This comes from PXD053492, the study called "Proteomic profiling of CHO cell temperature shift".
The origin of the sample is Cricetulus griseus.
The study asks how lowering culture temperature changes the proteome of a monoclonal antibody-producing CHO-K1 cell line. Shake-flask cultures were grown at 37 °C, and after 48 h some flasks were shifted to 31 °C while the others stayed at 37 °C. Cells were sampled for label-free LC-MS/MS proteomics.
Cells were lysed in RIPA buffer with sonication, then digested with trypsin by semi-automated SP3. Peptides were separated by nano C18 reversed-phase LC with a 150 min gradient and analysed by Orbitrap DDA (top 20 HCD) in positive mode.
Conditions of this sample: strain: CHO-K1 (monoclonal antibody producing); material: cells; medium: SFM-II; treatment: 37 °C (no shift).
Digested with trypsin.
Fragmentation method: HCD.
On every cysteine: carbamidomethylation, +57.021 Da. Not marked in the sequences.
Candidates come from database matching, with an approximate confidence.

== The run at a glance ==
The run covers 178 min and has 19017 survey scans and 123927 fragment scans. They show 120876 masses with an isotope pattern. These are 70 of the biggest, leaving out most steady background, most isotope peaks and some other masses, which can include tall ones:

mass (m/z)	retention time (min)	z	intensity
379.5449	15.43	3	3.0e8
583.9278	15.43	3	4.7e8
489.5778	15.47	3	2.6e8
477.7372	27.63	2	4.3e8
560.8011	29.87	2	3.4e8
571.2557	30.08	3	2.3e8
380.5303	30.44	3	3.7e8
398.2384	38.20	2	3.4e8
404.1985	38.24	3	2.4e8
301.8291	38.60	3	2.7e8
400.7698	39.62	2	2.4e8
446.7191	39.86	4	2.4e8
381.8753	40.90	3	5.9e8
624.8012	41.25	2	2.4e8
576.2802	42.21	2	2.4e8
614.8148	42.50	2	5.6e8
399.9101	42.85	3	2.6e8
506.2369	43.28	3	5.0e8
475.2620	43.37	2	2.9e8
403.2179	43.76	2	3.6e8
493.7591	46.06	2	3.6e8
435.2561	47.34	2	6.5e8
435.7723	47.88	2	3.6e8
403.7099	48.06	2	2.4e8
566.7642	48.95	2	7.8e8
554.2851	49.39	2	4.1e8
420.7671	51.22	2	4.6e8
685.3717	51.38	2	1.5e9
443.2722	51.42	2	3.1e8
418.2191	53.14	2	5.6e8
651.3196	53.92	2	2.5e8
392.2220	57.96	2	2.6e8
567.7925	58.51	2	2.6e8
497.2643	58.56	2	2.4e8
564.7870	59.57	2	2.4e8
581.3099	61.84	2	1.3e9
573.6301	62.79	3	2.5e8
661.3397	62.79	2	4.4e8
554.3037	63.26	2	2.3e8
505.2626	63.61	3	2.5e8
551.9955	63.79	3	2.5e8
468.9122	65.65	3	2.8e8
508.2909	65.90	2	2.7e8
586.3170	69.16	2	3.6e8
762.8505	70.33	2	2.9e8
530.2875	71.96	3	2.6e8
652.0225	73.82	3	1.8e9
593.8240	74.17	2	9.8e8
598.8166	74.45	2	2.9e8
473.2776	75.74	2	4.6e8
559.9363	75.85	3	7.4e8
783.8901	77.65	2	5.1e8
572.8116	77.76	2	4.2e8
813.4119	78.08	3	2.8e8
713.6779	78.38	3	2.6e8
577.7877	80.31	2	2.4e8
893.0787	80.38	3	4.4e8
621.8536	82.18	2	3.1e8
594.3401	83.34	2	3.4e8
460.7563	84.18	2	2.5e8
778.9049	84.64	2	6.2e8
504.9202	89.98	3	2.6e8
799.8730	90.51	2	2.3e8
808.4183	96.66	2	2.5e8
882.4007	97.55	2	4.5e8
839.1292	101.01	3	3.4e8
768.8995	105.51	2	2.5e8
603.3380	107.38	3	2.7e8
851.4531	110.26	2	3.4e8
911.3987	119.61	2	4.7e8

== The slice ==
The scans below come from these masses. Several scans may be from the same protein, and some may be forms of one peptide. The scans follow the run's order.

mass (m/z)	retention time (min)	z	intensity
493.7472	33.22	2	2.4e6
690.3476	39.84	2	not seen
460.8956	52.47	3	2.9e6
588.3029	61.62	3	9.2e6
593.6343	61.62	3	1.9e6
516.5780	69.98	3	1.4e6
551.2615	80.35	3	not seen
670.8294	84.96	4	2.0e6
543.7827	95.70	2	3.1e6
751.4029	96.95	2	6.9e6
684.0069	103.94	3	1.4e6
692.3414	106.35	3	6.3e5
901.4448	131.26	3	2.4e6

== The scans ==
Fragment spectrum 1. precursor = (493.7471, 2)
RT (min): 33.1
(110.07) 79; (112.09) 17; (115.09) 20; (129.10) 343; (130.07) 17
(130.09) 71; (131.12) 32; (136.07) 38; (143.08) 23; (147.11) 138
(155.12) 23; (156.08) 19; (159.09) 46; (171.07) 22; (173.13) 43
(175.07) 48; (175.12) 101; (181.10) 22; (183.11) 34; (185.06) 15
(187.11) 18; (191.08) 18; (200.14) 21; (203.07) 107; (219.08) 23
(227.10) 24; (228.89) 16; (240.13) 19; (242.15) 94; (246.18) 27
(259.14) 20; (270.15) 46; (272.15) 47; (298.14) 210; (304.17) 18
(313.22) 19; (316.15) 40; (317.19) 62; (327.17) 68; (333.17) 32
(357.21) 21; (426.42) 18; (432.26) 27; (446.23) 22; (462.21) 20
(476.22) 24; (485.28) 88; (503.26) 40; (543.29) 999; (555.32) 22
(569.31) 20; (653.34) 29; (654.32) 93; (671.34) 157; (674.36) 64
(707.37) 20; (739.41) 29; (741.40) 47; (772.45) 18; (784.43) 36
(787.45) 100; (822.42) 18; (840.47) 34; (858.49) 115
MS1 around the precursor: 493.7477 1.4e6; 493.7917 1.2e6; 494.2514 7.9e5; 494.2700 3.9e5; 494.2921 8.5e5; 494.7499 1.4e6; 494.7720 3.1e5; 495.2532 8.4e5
Best hit: DSLQPEAAR
Confidence in the match: secure
Also possible: nothing close
Protein: Thimet oligopeptidase (I79_013857, G3HSM3)
Peak annotations:
- 175.12: y(1) +R
- 317.19: y(3) +AA
- 446.23: y(4) +E
- 543.29: y(5) +P
- 272.15: y(5)^2
- 671.34: y(6) +Q
- 784.43: y(7) +L
- 203.07: b(2) +DS
- 316.15: b(3) +L
- 653.34: y(6)-H2O
- 654.32: y(6)-NH3
- 327.17: y(6)-H2O^2
- 185.06: b(2)-H2O
- 298.14: b(3)-H2O
- 175.07: a(2)
- 115.09: int(AA-CO)
- 143.08: int(AA)
- 227.10: int(PE)
- 242.15: int(LQ)
- 112.09: imm(R-NH3)
Likely also present: KAINQWVK [z=2] - y(1) 147.11, b(2) 200.14, y(2) 246.18, b(3) 313.22, y(3) 432.26, b(5) 555.32, y(5) 674.36, b(6) 741.40, y(6) 787.45, b(7) 840.47, y(7) 858.49

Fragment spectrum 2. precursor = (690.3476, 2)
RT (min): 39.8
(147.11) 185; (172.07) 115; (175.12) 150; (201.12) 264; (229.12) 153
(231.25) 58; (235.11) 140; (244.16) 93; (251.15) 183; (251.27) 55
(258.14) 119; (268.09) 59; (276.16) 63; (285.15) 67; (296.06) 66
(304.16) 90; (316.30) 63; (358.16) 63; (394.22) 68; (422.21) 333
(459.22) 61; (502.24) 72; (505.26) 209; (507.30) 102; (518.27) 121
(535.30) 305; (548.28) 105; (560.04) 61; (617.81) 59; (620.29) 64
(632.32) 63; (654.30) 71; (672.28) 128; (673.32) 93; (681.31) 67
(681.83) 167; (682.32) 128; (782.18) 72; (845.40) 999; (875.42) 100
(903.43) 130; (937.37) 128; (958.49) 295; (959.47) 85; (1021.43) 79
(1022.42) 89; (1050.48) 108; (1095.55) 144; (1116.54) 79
Best hit: NGLHLPQDTQEK
Confidence in the match: secure
Also possible: nothing close
Protein: Thimet oligopeptidase (I79_013857, G3HSM3)
Peak annotations:
- 147.11: y(1) +K
- 276.16: y(2) +E
- 505.26: y(4) +TQ
- 620.29: y(5) +D
- 845.40: y(7) +PQ
- 958.49: y(8) +L
- 1095.55: y(9) +H
- 548.28: y(9)^2
- 172.07: b(2) +NG
- 285.15: b(3) +L
- 422.21: b(4) +H
- 535.30: b(5) +L
- 258.14: y(2)-H2O
- 518.27: b(5)-NH3
- 959.47: b(9)-NH3
- 394.22: a(4)
- 507.30: a(5)
- 681.83: precursor-NH3^2
- 251.15: int(LH)

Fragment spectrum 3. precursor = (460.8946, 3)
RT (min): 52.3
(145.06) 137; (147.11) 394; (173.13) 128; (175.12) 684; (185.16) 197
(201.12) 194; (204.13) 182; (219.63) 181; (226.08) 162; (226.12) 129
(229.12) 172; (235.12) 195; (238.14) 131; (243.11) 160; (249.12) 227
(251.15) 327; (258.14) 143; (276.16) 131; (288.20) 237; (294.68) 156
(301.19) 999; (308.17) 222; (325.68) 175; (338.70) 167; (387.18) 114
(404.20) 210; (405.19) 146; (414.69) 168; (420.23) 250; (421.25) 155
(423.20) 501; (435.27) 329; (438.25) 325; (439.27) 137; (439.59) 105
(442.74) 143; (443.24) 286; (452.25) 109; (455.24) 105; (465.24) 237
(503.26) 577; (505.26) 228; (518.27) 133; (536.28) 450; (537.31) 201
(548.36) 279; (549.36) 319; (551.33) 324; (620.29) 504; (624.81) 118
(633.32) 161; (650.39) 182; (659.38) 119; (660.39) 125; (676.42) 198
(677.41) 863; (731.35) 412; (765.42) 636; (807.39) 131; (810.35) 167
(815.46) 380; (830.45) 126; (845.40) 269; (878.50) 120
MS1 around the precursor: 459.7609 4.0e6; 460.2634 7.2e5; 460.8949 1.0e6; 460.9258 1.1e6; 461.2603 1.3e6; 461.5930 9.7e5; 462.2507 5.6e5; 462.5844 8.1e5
Relative to scan 2, this peptide measures about 0.98 Da heavier. Shared peaks include scan 2's y(1), y(2), y(4), y(5) and y(7). Moved by the same mass: that scan's b(4) to 423.20, b(5) to 536.28.
Best hit: N[+0.9840]GLHLPQDTQEK
Confidence in the match: secure
Also possible: nothing close
Protein: Thimet oligopeptidase (I79_013857, G3HSM3)
Peak annotations:
- 147.11: y(1) +K
- 276.16: y(2) +E
- 505.26: y(4) +TQ
- 620.29: y(5) +D
- 845.40: y(7) +PQ
- 423.20: b(4)
- 536.28: b(5) +L
- 387.18: y(3)-NH3
- 414.69: y(7)-NH3^2
- 624.81: y(11)-NH3^2
- 405.19: b(4)-H2O
- 518.27: b(5)-H2O
- 145.06: a(2)
- 258.14: a(3)
- 308.17: int(GLH)
- 421.25: int(GLHL)

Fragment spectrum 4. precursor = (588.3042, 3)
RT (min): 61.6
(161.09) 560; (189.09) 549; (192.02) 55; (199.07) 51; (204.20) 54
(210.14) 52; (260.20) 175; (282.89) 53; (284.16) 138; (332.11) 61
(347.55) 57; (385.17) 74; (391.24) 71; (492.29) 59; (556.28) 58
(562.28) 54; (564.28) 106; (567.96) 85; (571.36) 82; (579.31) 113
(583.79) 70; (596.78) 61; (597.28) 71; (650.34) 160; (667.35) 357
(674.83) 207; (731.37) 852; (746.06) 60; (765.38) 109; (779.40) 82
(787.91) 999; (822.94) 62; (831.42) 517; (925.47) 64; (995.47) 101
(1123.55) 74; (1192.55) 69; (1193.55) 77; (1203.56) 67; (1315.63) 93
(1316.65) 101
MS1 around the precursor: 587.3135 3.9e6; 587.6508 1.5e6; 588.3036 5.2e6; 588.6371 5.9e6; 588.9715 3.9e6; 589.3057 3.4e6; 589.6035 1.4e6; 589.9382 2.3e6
Best hit: TSILRPGGSEDASTMLK
Confidence in the match: secure
Also possible: nothing close
Protein: Thimet oligopeptidase (I79_013857, G3HSM3)
Peak annotations:
- 260.20: y(2) +LK
- 391.24: y(3) +M
- 492.29: y(4) +T
- 579.31: y(5) +S
- 650.34: y(6) +A
- 765.38: y(7) +D
- 1192.55: y(12)
- 596.78: y(12)^2
- 674.83: y(13)^2 +R
- 731.37: y(14)^2 +L
- 787.91: y(15)^2 +I
- 831.42: y(16)^2 +S
- 189.09: b(2) +TS
- 571.36: b(5) +ILR
- 779.40: y(15)-NH3^2
- 284.16: b(3)-H2O
- 583.79: b(12)-H2O^2
- 161.09: a(2)
- 332.11: int(SED)
- 597.28: y(12)^2 M+1
- 1193.55: y(12) M+1

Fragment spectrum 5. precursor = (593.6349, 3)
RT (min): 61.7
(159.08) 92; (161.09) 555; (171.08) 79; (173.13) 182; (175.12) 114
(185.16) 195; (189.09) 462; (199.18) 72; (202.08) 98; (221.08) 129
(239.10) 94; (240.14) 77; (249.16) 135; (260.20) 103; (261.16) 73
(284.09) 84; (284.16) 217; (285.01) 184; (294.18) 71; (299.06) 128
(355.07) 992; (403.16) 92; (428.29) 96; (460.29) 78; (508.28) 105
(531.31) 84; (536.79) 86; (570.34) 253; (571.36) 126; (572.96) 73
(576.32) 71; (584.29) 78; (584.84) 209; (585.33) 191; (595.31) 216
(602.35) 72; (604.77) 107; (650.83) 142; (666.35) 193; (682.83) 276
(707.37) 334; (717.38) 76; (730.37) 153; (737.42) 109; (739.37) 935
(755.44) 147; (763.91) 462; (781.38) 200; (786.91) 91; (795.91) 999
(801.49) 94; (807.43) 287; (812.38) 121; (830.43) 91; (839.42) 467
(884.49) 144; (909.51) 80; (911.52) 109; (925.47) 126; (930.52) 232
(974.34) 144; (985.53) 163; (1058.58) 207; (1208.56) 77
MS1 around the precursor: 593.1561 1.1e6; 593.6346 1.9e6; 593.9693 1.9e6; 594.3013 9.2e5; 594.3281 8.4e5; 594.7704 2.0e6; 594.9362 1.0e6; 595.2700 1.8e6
Relative to scan 4, the neutral mass is about 15.99 Da heavier. Shared peaks include that scan's b(2), b(5) and y(2). Shifted by that mass, divided by the ion's charge: scan 4's y(4) to 508.28, y(5) to 595.31, y(6) to 666.35, y(7) to 781.38, y(12)^2 to 604.77.
Best hit: TSILRPGGSEDASTM[+15.9949]LK
Confidence in the match: secure
Also possible: nothing close
Protein: Thimet oligopeptidase (I79_013857, G3HSM3)
Peak annotations:
- 260.20: y(2) +LK
- 508.28: y(4) +TM[+15.9949]
- 595.31: y(5) +S
- 666.35: y(6) +A
- 781.38: y(7) +D
- 604.77: y(12)^2
- 682.83: y(13)^2 +R
- 739.37: y(14)^2 +L
- 795.91: y(15)^2 +I
- 839.42: y(16)^2 +S
- 189.09: b(2) +TS
- 571.36: b(5) +ILR
- 531.31: y(5)-CH4SO
- 602.35: y(6)-CH4SO
- 717.38: y(7)-CH4SO
- 650.83: y(13)-CH4SO^2
- 707.37: y(14)-CH4SO^2
- 730.37: y(14)-H2O^2
- 763.91: y(15)-CH4SO^2
- 786.91: y(15)-H2O^2
- 807.43: y(16)-CH4SO^2
- 830.43: y(16)-H2O^2
- 171.08: b(2)-H2O
- 284.16: b(3)-H2O
- 584.29: b(12)-NH3^2
- 161.09: a(2)
- 159.08: int(AS)
- 202.08: int(GGS)

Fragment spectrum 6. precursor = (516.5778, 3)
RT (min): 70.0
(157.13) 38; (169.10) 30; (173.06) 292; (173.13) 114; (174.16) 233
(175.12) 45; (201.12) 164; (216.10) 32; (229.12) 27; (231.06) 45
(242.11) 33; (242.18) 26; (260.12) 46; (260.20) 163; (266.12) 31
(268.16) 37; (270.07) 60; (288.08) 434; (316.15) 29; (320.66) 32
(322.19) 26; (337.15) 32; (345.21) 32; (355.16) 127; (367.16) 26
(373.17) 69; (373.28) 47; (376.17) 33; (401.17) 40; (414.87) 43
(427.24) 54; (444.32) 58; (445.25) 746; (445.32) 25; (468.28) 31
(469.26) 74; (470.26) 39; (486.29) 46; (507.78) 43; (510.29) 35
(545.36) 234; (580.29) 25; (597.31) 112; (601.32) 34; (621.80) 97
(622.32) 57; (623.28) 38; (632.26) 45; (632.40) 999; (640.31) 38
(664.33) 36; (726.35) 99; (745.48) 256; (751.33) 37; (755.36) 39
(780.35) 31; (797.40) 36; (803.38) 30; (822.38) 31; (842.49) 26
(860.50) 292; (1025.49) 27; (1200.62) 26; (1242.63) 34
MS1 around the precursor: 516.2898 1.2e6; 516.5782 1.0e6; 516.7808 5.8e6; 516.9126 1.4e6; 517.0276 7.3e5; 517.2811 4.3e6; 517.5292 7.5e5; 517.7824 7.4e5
Best hit: AGHIEDQAEQFFR
Confidence in the match: probable
Also possible: nothing close
Protein: GPI-anchor transamidase (Pigk, A0A8C2LJB6)
Peak annotations:
- 175.12: y(1) +R
- 322.19: y(2) +F
- 469.26: y(3) +F
- 597.31: y(4) +Q
- 726.35: y(5) +E
- 797.40: y(6) +A
- 266.12: b(3) +AGH
- 623.28: b(6) +IED
- 751.33: b(7) +Q
- 376.17: b(7)^2
- 822.38: b(8) +A
- 580.29: y(4)-NH3
- 367.16: b(7)-H2O^2

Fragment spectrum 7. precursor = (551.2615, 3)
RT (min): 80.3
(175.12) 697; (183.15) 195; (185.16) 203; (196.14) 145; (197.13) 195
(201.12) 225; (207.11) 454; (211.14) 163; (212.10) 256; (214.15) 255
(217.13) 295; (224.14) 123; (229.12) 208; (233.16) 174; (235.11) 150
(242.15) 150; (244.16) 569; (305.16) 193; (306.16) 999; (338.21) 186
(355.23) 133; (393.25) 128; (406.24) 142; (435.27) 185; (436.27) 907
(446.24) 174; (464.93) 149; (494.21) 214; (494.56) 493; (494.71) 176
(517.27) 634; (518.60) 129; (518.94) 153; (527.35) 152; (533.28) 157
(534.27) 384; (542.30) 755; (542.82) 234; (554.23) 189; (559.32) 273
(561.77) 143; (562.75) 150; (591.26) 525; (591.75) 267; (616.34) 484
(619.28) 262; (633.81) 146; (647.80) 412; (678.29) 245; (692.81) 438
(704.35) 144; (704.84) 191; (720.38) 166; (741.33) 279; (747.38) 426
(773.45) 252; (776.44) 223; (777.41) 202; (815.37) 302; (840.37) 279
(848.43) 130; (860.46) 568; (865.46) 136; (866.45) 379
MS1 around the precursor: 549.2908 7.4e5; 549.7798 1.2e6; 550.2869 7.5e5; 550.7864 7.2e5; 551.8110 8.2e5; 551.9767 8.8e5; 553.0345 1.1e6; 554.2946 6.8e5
Best hit: GLPFDGHIHAWDMR
Confidence in the match: secure
Also possible: nothing close
Protein: Thimet oligopeptidase (I79_013857, G3HSM3)
Peak annotations:
- 175.12: y(1) +R
- 306.16: y(2) +M
- 678.29: y(5) +AWD
- 815.37: y(6) +H
- 561.77: y(9)^2 +GHI
- 619.28: y(10)^2 +D
- 692.81: y(11)^2 +F
- 741.33: y(12)^2 +P
- 494.56: y(12)^3

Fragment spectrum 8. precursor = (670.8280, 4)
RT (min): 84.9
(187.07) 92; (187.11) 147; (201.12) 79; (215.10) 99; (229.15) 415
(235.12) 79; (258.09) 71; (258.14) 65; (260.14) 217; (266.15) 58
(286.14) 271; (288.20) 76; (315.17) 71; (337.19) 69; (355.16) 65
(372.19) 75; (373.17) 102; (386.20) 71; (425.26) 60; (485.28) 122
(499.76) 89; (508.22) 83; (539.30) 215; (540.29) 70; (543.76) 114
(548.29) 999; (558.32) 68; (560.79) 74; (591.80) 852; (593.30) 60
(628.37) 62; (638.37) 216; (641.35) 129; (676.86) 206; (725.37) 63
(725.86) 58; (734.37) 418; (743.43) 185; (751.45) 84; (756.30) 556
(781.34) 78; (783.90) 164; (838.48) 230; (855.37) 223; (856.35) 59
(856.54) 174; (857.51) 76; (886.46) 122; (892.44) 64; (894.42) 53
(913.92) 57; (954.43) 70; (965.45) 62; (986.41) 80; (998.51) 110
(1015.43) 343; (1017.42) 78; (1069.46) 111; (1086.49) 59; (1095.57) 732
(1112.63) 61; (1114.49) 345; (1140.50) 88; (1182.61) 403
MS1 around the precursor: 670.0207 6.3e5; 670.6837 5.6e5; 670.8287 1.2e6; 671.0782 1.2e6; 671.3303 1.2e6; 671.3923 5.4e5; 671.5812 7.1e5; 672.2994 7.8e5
Best hit: MKPPAACSGDVVDAVSPCSLVNHLR
Confidence in the match: secure
Also possible: nothing close
Protein: Thimet oligopeptidase (I79_013857, G3HSM3)
Peak annotations:
- 288.20: y(2) +LR
- 425.26: y(3) +H
- 539.30: y(4) +N
- 638.37: y(5) +V
- 751.45: y(6) +L
- 838.48: y(7) +S
- 998.51: y(8) +C
- 499.76: y(8)^2
- 1095.57: y(9) +P
- 548.29: y(9)^2
- 1182.61: y(10) +S
- 591.80: y(10)^2
- 641.35: y(11)^2 +V
- 676.86: y(12)^2 +A
- 734.37: y(13)^2 +D
- 783.90: y(14)^2 +V
- 260.14: b(2) +MK
- 1015.43: b(10)
- 508.22: b(10)^2
- 1114.49: b(11) +V
- 725.37: y(13)-H2O^2
- 725.86: y(13)-NH3^2
- 187.07: int(DA)
- 187.11: int(VS)
- 201.12: int(SL)
- 215.10: int(DV)
- 258.09: int(PC)
- 258.14: int(AVS)
- 266.15: int(PPA)
- 286.14: int(VDA)
- 373.17: int(DAVS)
Likely also present: LGGSAVISLEGKPL [z=2] - y(2) 229.15, b(4) 315.17, b(5) 386.20, y(7) 743.43, b(12) 1112.63

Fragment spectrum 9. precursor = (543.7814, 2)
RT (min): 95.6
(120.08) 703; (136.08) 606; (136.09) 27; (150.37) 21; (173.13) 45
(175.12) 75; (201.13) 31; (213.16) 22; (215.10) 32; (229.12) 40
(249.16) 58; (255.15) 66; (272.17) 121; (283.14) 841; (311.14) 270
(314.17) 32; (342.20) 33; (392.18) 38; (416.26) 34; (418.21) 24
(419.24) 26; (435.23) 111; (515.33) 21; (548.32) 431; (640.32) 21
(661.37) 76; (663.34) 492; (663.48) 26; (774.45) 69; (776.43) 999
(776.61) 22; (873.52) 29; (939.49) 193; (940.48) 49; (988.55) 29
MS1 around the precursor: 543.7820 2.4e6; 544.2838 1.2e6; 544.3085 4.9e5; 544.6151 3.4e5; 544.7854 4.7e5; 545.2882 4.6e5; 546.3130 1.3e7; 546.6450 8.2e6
Best hit: FYLDLYPR
Confidence in the match: secure
Also possible: nothing close
Protein: Thimet oligopeptidase (I79_013857, G3HSM3)
Peak annotations:
- 175.12: y(1) +R
- 272.17: y(2) +P
- 435.23: y(3) +Y
- 548.32: y(4) +L
- 663.34: y(5) +D
- 776.43: y(6) +L
- 939.49: y(7) +Y
- 311.14: b(2) +FY
- 255.15: y(2)-NH3
- 418.21: y(3)-NH3
- 283.14: a(2)
- 229.12: int(LD)
- 342.20: int(LDL)
- 120.08: imm(F)
- 136.08: imm(Y)
Likely also present: VDVLLEPFR [z=2] - b(2) 215.10, b(3) 314.17, y(3) 419.24, y(5) 661.37, y(6) 774.45, y(7) 873.52, y(8) 988.55

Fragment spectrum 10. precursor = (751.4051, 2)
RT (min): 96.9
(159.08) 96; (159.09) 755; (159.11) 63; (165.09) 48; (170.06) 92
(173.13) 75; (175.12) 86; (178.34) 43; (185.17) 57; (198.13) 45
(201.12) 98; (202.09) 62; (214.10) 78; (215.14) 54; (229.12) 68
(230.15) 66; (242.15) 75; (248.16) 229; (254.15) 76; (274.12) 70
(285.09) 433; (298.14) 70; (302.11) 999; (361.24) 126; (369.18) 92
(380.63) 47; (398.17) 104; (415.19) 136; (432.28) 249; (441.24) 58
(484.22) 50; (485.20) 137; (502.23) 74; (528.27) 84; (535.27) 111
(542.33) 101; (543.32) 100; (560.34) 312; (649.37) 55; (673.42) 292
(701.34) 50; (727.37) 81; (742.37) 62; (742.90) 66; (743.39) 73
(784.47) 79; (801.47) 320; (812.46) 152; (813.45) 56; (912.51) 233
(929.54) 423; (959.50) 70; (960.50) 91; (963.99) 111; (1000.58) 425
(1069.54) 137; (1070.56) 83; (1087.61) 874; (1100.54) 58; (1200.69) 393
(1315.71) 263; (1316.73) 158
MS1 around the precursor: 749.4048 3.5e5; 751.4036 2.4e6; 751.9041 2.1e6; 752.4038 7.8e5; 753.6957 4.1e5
Best hit: WDLSAQQIQALTK
Confidence in the match: secure
Also possible: nothing close
Protein: Thimet oligopeptidase (I79_013857, G3HSM3)
Peak annotations:
- 248.16: y(2) +TK
- 361.24: y(3) +L
- 432.28: y(4) +A
- 560.34: y(5) +Q
- 673.42: y(6) +I
- 801.47: y(7) +Q
- 929.54: y(8) +Q
- 1000.58: y(9) +A
- 1087.61: y(10) +S
- 1200.69: y(11) +L
- 1315.71: y(12) +D
- 302.11: b(2) +WD
- 415.19: b(3) +L
- 502.23: b(4) +S
- 701.34: b(6) +AQ
- 230.15: y(2)-H2O
- 542.33: y(5)-H2O
- 543.32: y(5)-NH3
- 784.47: y(7)-NH3
- 912.51: y(8)-NH3
- 1070.56: y(10)-NH3
- 484.22: b(4)-H2O
- 274.12: a(2)
- 742.90: precursor-NH3^2
- 159.08: int(SA)
- 173.13: int(LS-CO)
- 201.12: int(LS)
- 215.14: int(LT)
- 229.12: int(DL)
- 242.15: int(QI)
- 441.24: int(AQQI)
- 159.09: imm(W)
- 743.39: precursor-NH3^2 M+1

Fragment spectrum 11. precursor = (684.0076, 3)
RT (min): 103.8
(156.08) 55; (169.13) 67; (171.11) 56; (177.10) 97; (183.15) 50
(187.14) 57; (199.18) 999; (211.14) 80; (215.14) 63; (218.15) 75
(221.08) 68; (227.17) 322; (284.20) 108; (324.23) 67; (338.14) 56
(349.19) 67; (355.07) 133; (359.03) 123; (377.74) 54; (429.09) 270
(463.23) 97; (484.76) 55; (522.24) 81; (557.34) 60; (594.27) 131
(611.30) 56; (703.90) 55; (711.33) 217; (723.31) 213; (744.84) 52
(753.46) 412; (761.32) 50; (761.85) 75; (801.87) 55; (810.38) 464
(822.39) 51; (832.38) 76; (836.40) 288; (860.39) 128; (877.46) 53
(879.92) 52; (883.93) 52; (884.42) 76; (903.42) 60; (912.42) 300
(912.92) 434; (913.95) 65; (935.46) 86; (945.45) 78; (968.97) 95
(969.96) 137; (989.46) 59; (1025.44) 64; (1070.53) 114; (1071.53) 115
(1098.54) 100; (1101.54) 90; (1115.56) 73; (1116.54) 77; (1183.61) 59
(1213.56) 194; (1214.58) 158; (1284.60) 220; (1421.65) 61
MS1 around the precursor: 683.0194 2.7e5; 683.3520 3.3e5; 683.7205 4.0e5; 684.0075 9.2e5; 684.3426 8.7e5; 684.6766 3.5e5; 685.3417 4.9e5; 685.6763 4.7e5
Best hit: LLGFPTHADYVLEMNMAK
Confidence in the match: secure
Also possible: nothing close
Protein: Thimet oligopeptidase (I79_013857, G3HSM3)
Peak annotations:
- 218.15: y(2) +AK
- 349.19: y(3) +M
- 463.23: y(4) +N
- 594.27: y(5) +M
- 723.31: y(6) +E
- 836.40: y(7) +L
- 935.46: y(8) +V
- 1098.54: y(9) +Y
- 1213.56: y(10) +D
- 1284.60: y(11) +A
- 1421.65: y(12) +H
- 711.33: y(12)^2
- 761.85: y(13)^2 +T
- 810.38: y(14)^2 +P
- 883.93: y(15)^2 +F
- 912.42: y(16)^2 +G
- 968.97: y(17)^2 +L
- 227.17: b(2) +LL
- 284.20: b(3) +G
- 1115.56: b(10)
- 801.87: y(14)-NH3^2
- 903.42: y(16)-H2O^2
- 199.18: a(2)
- 171.11: int(LG)
- 912.92: y(16)^2 M+1

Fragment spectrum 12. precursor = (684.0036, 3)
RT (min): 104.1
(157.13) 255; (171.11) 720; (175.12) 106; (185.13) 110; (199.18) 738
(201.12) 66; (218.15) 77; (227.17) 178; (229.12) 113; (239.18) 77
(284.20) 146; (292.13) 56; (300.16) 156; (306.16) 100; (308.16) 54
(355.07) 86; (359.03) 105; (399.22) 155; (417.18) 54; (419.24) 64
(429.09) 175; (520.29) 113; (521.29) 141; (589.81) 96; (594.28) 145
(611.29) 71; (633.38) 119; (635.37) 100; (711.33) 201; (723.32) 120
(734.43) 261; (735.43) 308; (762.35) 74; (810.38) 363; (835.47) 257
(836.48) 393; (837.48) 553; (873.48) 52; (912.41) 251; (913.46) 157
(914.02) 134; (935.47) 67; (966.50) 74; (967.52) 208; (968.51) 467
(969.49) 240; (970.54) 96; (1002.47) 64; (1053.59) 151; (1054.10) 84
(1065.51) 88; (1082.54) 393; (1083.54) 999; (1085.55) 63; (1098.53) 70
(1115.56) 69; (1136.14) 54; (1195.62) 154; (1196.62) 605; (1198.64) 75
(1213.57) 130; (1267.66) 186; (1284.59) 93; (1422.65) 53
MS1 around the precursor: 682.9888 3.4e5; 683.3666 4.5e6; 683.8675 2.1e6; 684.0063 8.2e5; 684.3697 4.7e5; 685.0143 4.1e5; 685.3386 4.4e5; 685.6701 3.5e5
Same precursor as scan 11 and at about the same time. Recurring here: scan 11's y(6), y(8), y(9), y(10), y(11), y(12)^2, y(14)^2 and y(16)^2.
Best hit: LLGFPTHADYVLEMNMAK
Confidence in the match: probable
Also possible: nothing close
Protein: Thimet oligopeptidase (I79_013857, G3HSM3)
Peak annotations:
- 218.15: y(2) +AK
- 594.28: y(5) +MNM
- 723.32: y(6) +E
- 935.47: y(8) +VL
- 1098.53: y(9) +Y
- 1213.57: y(10) +D
- 1284.59: y(11) +A
- 711.33: y(12)^2 +H
- 810.38: y(14)^2 +PT
- 912.41: y(16)^2 +GF
- 227.17: b(2) +LL
- 284.20: b(3) +G
- 837.48: b(8)
- 419.24: b(8)^2
- 1115.56: b(10) +DY
- 201.12: y(2)-NH3
- 1196.62: b(11)-H2O
- 199.18: a(2)
Likely also present: VALDMTTLTIMR [z=2] - b(2) 171.11, y(1) 175.12, y(2) 306.16, b(4) 399.22, y(4) 520.29, y(5) 633.38, y(7) 835.47

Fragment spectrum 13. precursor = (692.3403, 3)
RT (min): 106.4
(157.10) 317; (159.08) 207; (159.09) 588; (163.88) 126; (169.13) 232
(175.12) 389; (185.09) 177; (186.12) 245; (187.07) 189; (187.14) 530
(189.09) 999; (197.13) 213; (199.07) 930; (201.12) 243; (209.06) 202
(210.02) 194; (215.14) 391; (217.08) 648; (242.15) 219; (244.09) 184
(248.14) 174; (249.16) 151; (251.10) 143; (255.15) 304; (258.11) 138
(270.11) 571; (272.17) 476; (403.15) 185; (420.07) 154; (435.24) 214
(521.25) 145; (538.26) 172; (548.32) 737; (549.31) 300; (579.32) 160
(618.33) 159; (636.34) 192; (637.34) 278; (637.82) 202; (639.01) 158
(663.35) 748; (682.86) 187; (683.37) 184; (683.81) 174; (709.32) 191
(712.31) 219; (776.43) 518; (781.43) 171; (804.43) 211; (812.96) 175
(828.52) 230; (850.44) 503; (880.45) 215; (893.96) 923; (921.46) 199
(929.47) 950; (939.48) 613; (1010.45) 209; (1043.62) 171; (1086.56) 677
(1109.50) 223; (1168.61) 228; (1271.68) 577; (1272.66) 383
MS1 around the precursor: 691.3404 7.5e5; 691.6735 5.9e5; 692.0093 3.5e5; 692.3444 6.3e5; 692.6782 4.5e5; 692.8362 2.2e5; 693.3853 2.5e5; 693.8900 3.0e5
Best hit: DTASGEEIGKFYLDLYPR picked at isotope +1
Confidence in the match: secure
Also possible: nothing close
Protein: Thimet oligopeptidase (I79_013857, G3HSM3)
Peak annotations:
- 175.12: y(1) +R
- 272.17: y(2) +P
- 435.24: y(3) +Y
- 548.32: y(4) +L
- 663.35: y(5) +D
- 776.43: y(6) +L
- 939.48: y(7) +Y
- 1086.56: y(8) +F
- 1271.68: y(10) +GK
- 636.34: y(10)^2
- 850.44: y(14)^2
- 893.96: y(15)^2 +S
- 929.47: y(16)^2 +A
- 217.08: b(2) +DT
- 255.15: y(2)-NH3
- 199.07: b(2)-H2O
- 270.11: b(3)-H2O
- 189.09: a(2)
- 159.08: int(AS)
- 186.12: int(GK)
- 187.07: int(GE)

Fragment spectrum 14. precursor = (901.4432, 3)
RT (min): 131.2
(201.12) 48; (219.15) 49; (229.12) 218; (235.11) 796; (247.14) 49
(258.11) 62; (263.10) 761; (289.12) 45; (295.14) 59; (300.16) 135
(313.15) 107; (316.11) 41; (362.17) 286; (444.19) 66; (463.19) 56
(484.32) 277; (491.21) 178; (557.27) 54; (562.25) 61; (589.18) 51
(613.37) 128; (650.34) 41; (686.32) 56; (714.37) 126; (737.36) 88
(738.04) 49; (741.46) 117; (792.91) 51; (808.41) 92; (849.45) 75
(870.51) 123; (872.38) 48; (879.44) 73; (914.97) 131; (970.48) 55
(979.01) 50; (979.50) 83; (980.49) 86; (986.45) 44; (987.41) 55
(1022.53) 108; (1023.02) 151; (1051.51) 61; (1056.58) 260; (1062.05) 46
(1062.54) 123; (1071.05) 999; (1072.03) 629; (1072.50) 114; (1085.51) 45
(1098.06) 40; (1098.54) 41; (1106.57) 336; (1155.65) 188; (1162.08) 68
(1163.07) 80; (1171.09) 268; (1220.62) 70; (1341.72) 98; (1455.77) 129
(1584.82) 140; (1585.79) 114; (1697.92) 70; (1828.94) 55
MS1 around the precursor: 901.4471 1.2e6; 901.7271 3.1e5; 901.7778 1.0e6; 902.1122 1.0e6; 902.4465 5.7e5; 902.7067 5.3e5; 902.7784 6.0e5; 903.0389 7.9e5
Best hit: DFVEAPSQMLENWVWEKEPLVR
Confidence in the match: secure
Also possible: nothing close
Protein: Thimet oligopeptidase (I79_013857, G3HSM3)
Peak annotations:
- 484.32: y(4)
- 613.37: y(5) +E
- 741.46: y(6) +K
- 870.51: y(7) +E
- 1056.58: y(8) +W
- 1155.65: y(9) +V
- 1341.72: y(10) +W
- 1455.77: y(11) +N
- 1584.82: y(12) +E
- 792.91: y(12)^2
- 849.45: y(13)^2 +L
- 1828.94: y(14) +M
- 914.97: y(14)^2
- 979.01: y(15)^2 +Q
- 1022.53: y(16)^2 +S
- 1071.05: y(17)^2 +P
- 1106.57: y(18)^2 +A
- 1171.09: y(19)^2 +E
- 1220.62: y(20)^2 +V
- 263.10: b(2) +DF
- 362.17: b(3) +V
- 491.21: b(4) +E
- 562.25: b(5) +A
- 970.48: y(15)-NH3^2
- 1062.05: y(17)-H2O^2
- 1062.54: y(17)-NH3^2
- 1098.06: y(18)-NH3^2
- 1162.08: y(19)-H2O^2
- 235.11: a(2)
- 201.12: int(VE-CO)
- 219.15: int(FV-CO)
- 229.12: int(VE)
- 247.14: int(FV)
- 295.14: int(PSQ-H2O)
- 300.16: int(VEA)
- 313.15: int(PSQ)
- 444.19: int(PSQM)
- 557.27: int(PSQML)
- 686.32: int(PSQMLE)
- 979.50: y(15)^2 M+1

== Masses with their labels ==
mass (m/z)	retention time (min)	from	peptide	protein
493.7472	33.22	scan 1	DSLQPEAAR	Thimet oligopeptidase (G3HSM3)
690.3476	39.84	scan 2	NGLHLPQDTQEK	Thimet oligopeptidase (G3HSM3)
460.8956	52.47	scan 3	N[+0.9840]GLHLPQDTQEK	Thimet oligopeptidase (G3HSM3)
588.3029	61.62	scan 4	TSILRPGGSEDASTMLK	Thimet oligopeptidase (G3HSM3)
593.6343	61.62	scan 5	TSILRPGGSEDASTM[+15.9949]LK	Thimet oligopeptidase (G3HSM3)
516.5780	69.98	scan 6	AGHIEDQAEQFFR	Pigk
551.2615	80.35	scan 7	GLPFDGHIHAWDMR	Thimet oligopeptidase (G3HSM3)
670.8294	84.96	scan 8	MKPPAACSGDVVDAVSPCSLVNHLR	Thimet oligopeptidase (G3HSM3)
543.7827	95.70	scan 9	FYLDLYPR	Thimet oligopeptidase (G3HSM3)
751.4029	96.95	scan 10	WDLSAQQIQALTK	Thimet oligopeptidase (G3HSM3)
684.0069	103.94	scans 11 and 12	LLGFPTHADYVLEMNMAK	Thimet oligopeptidase (G3HSM3)
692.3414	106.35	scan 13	DTASGEEIGKFYLDLYPR picked at isotope +1	Thimet oligopeptidase (G3HSM3)
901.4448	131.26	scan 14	DFVEAPSQMLENWVWEKEPLVR	Thimet oligopeptidase (G3HSM3)

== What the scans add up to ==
- Scans 1, 2, 3, 4, 5, 7, 8, 9, 10, 11, 12, 13 and 14: 10 peptides of Thimet oligopeptidase (I79_013857, G3HSM3). These scans cover residues 1-38, 132-140, 152-163, 269-286, 325-338, 401-418, 499-520 and 643-659 of its 687 residues.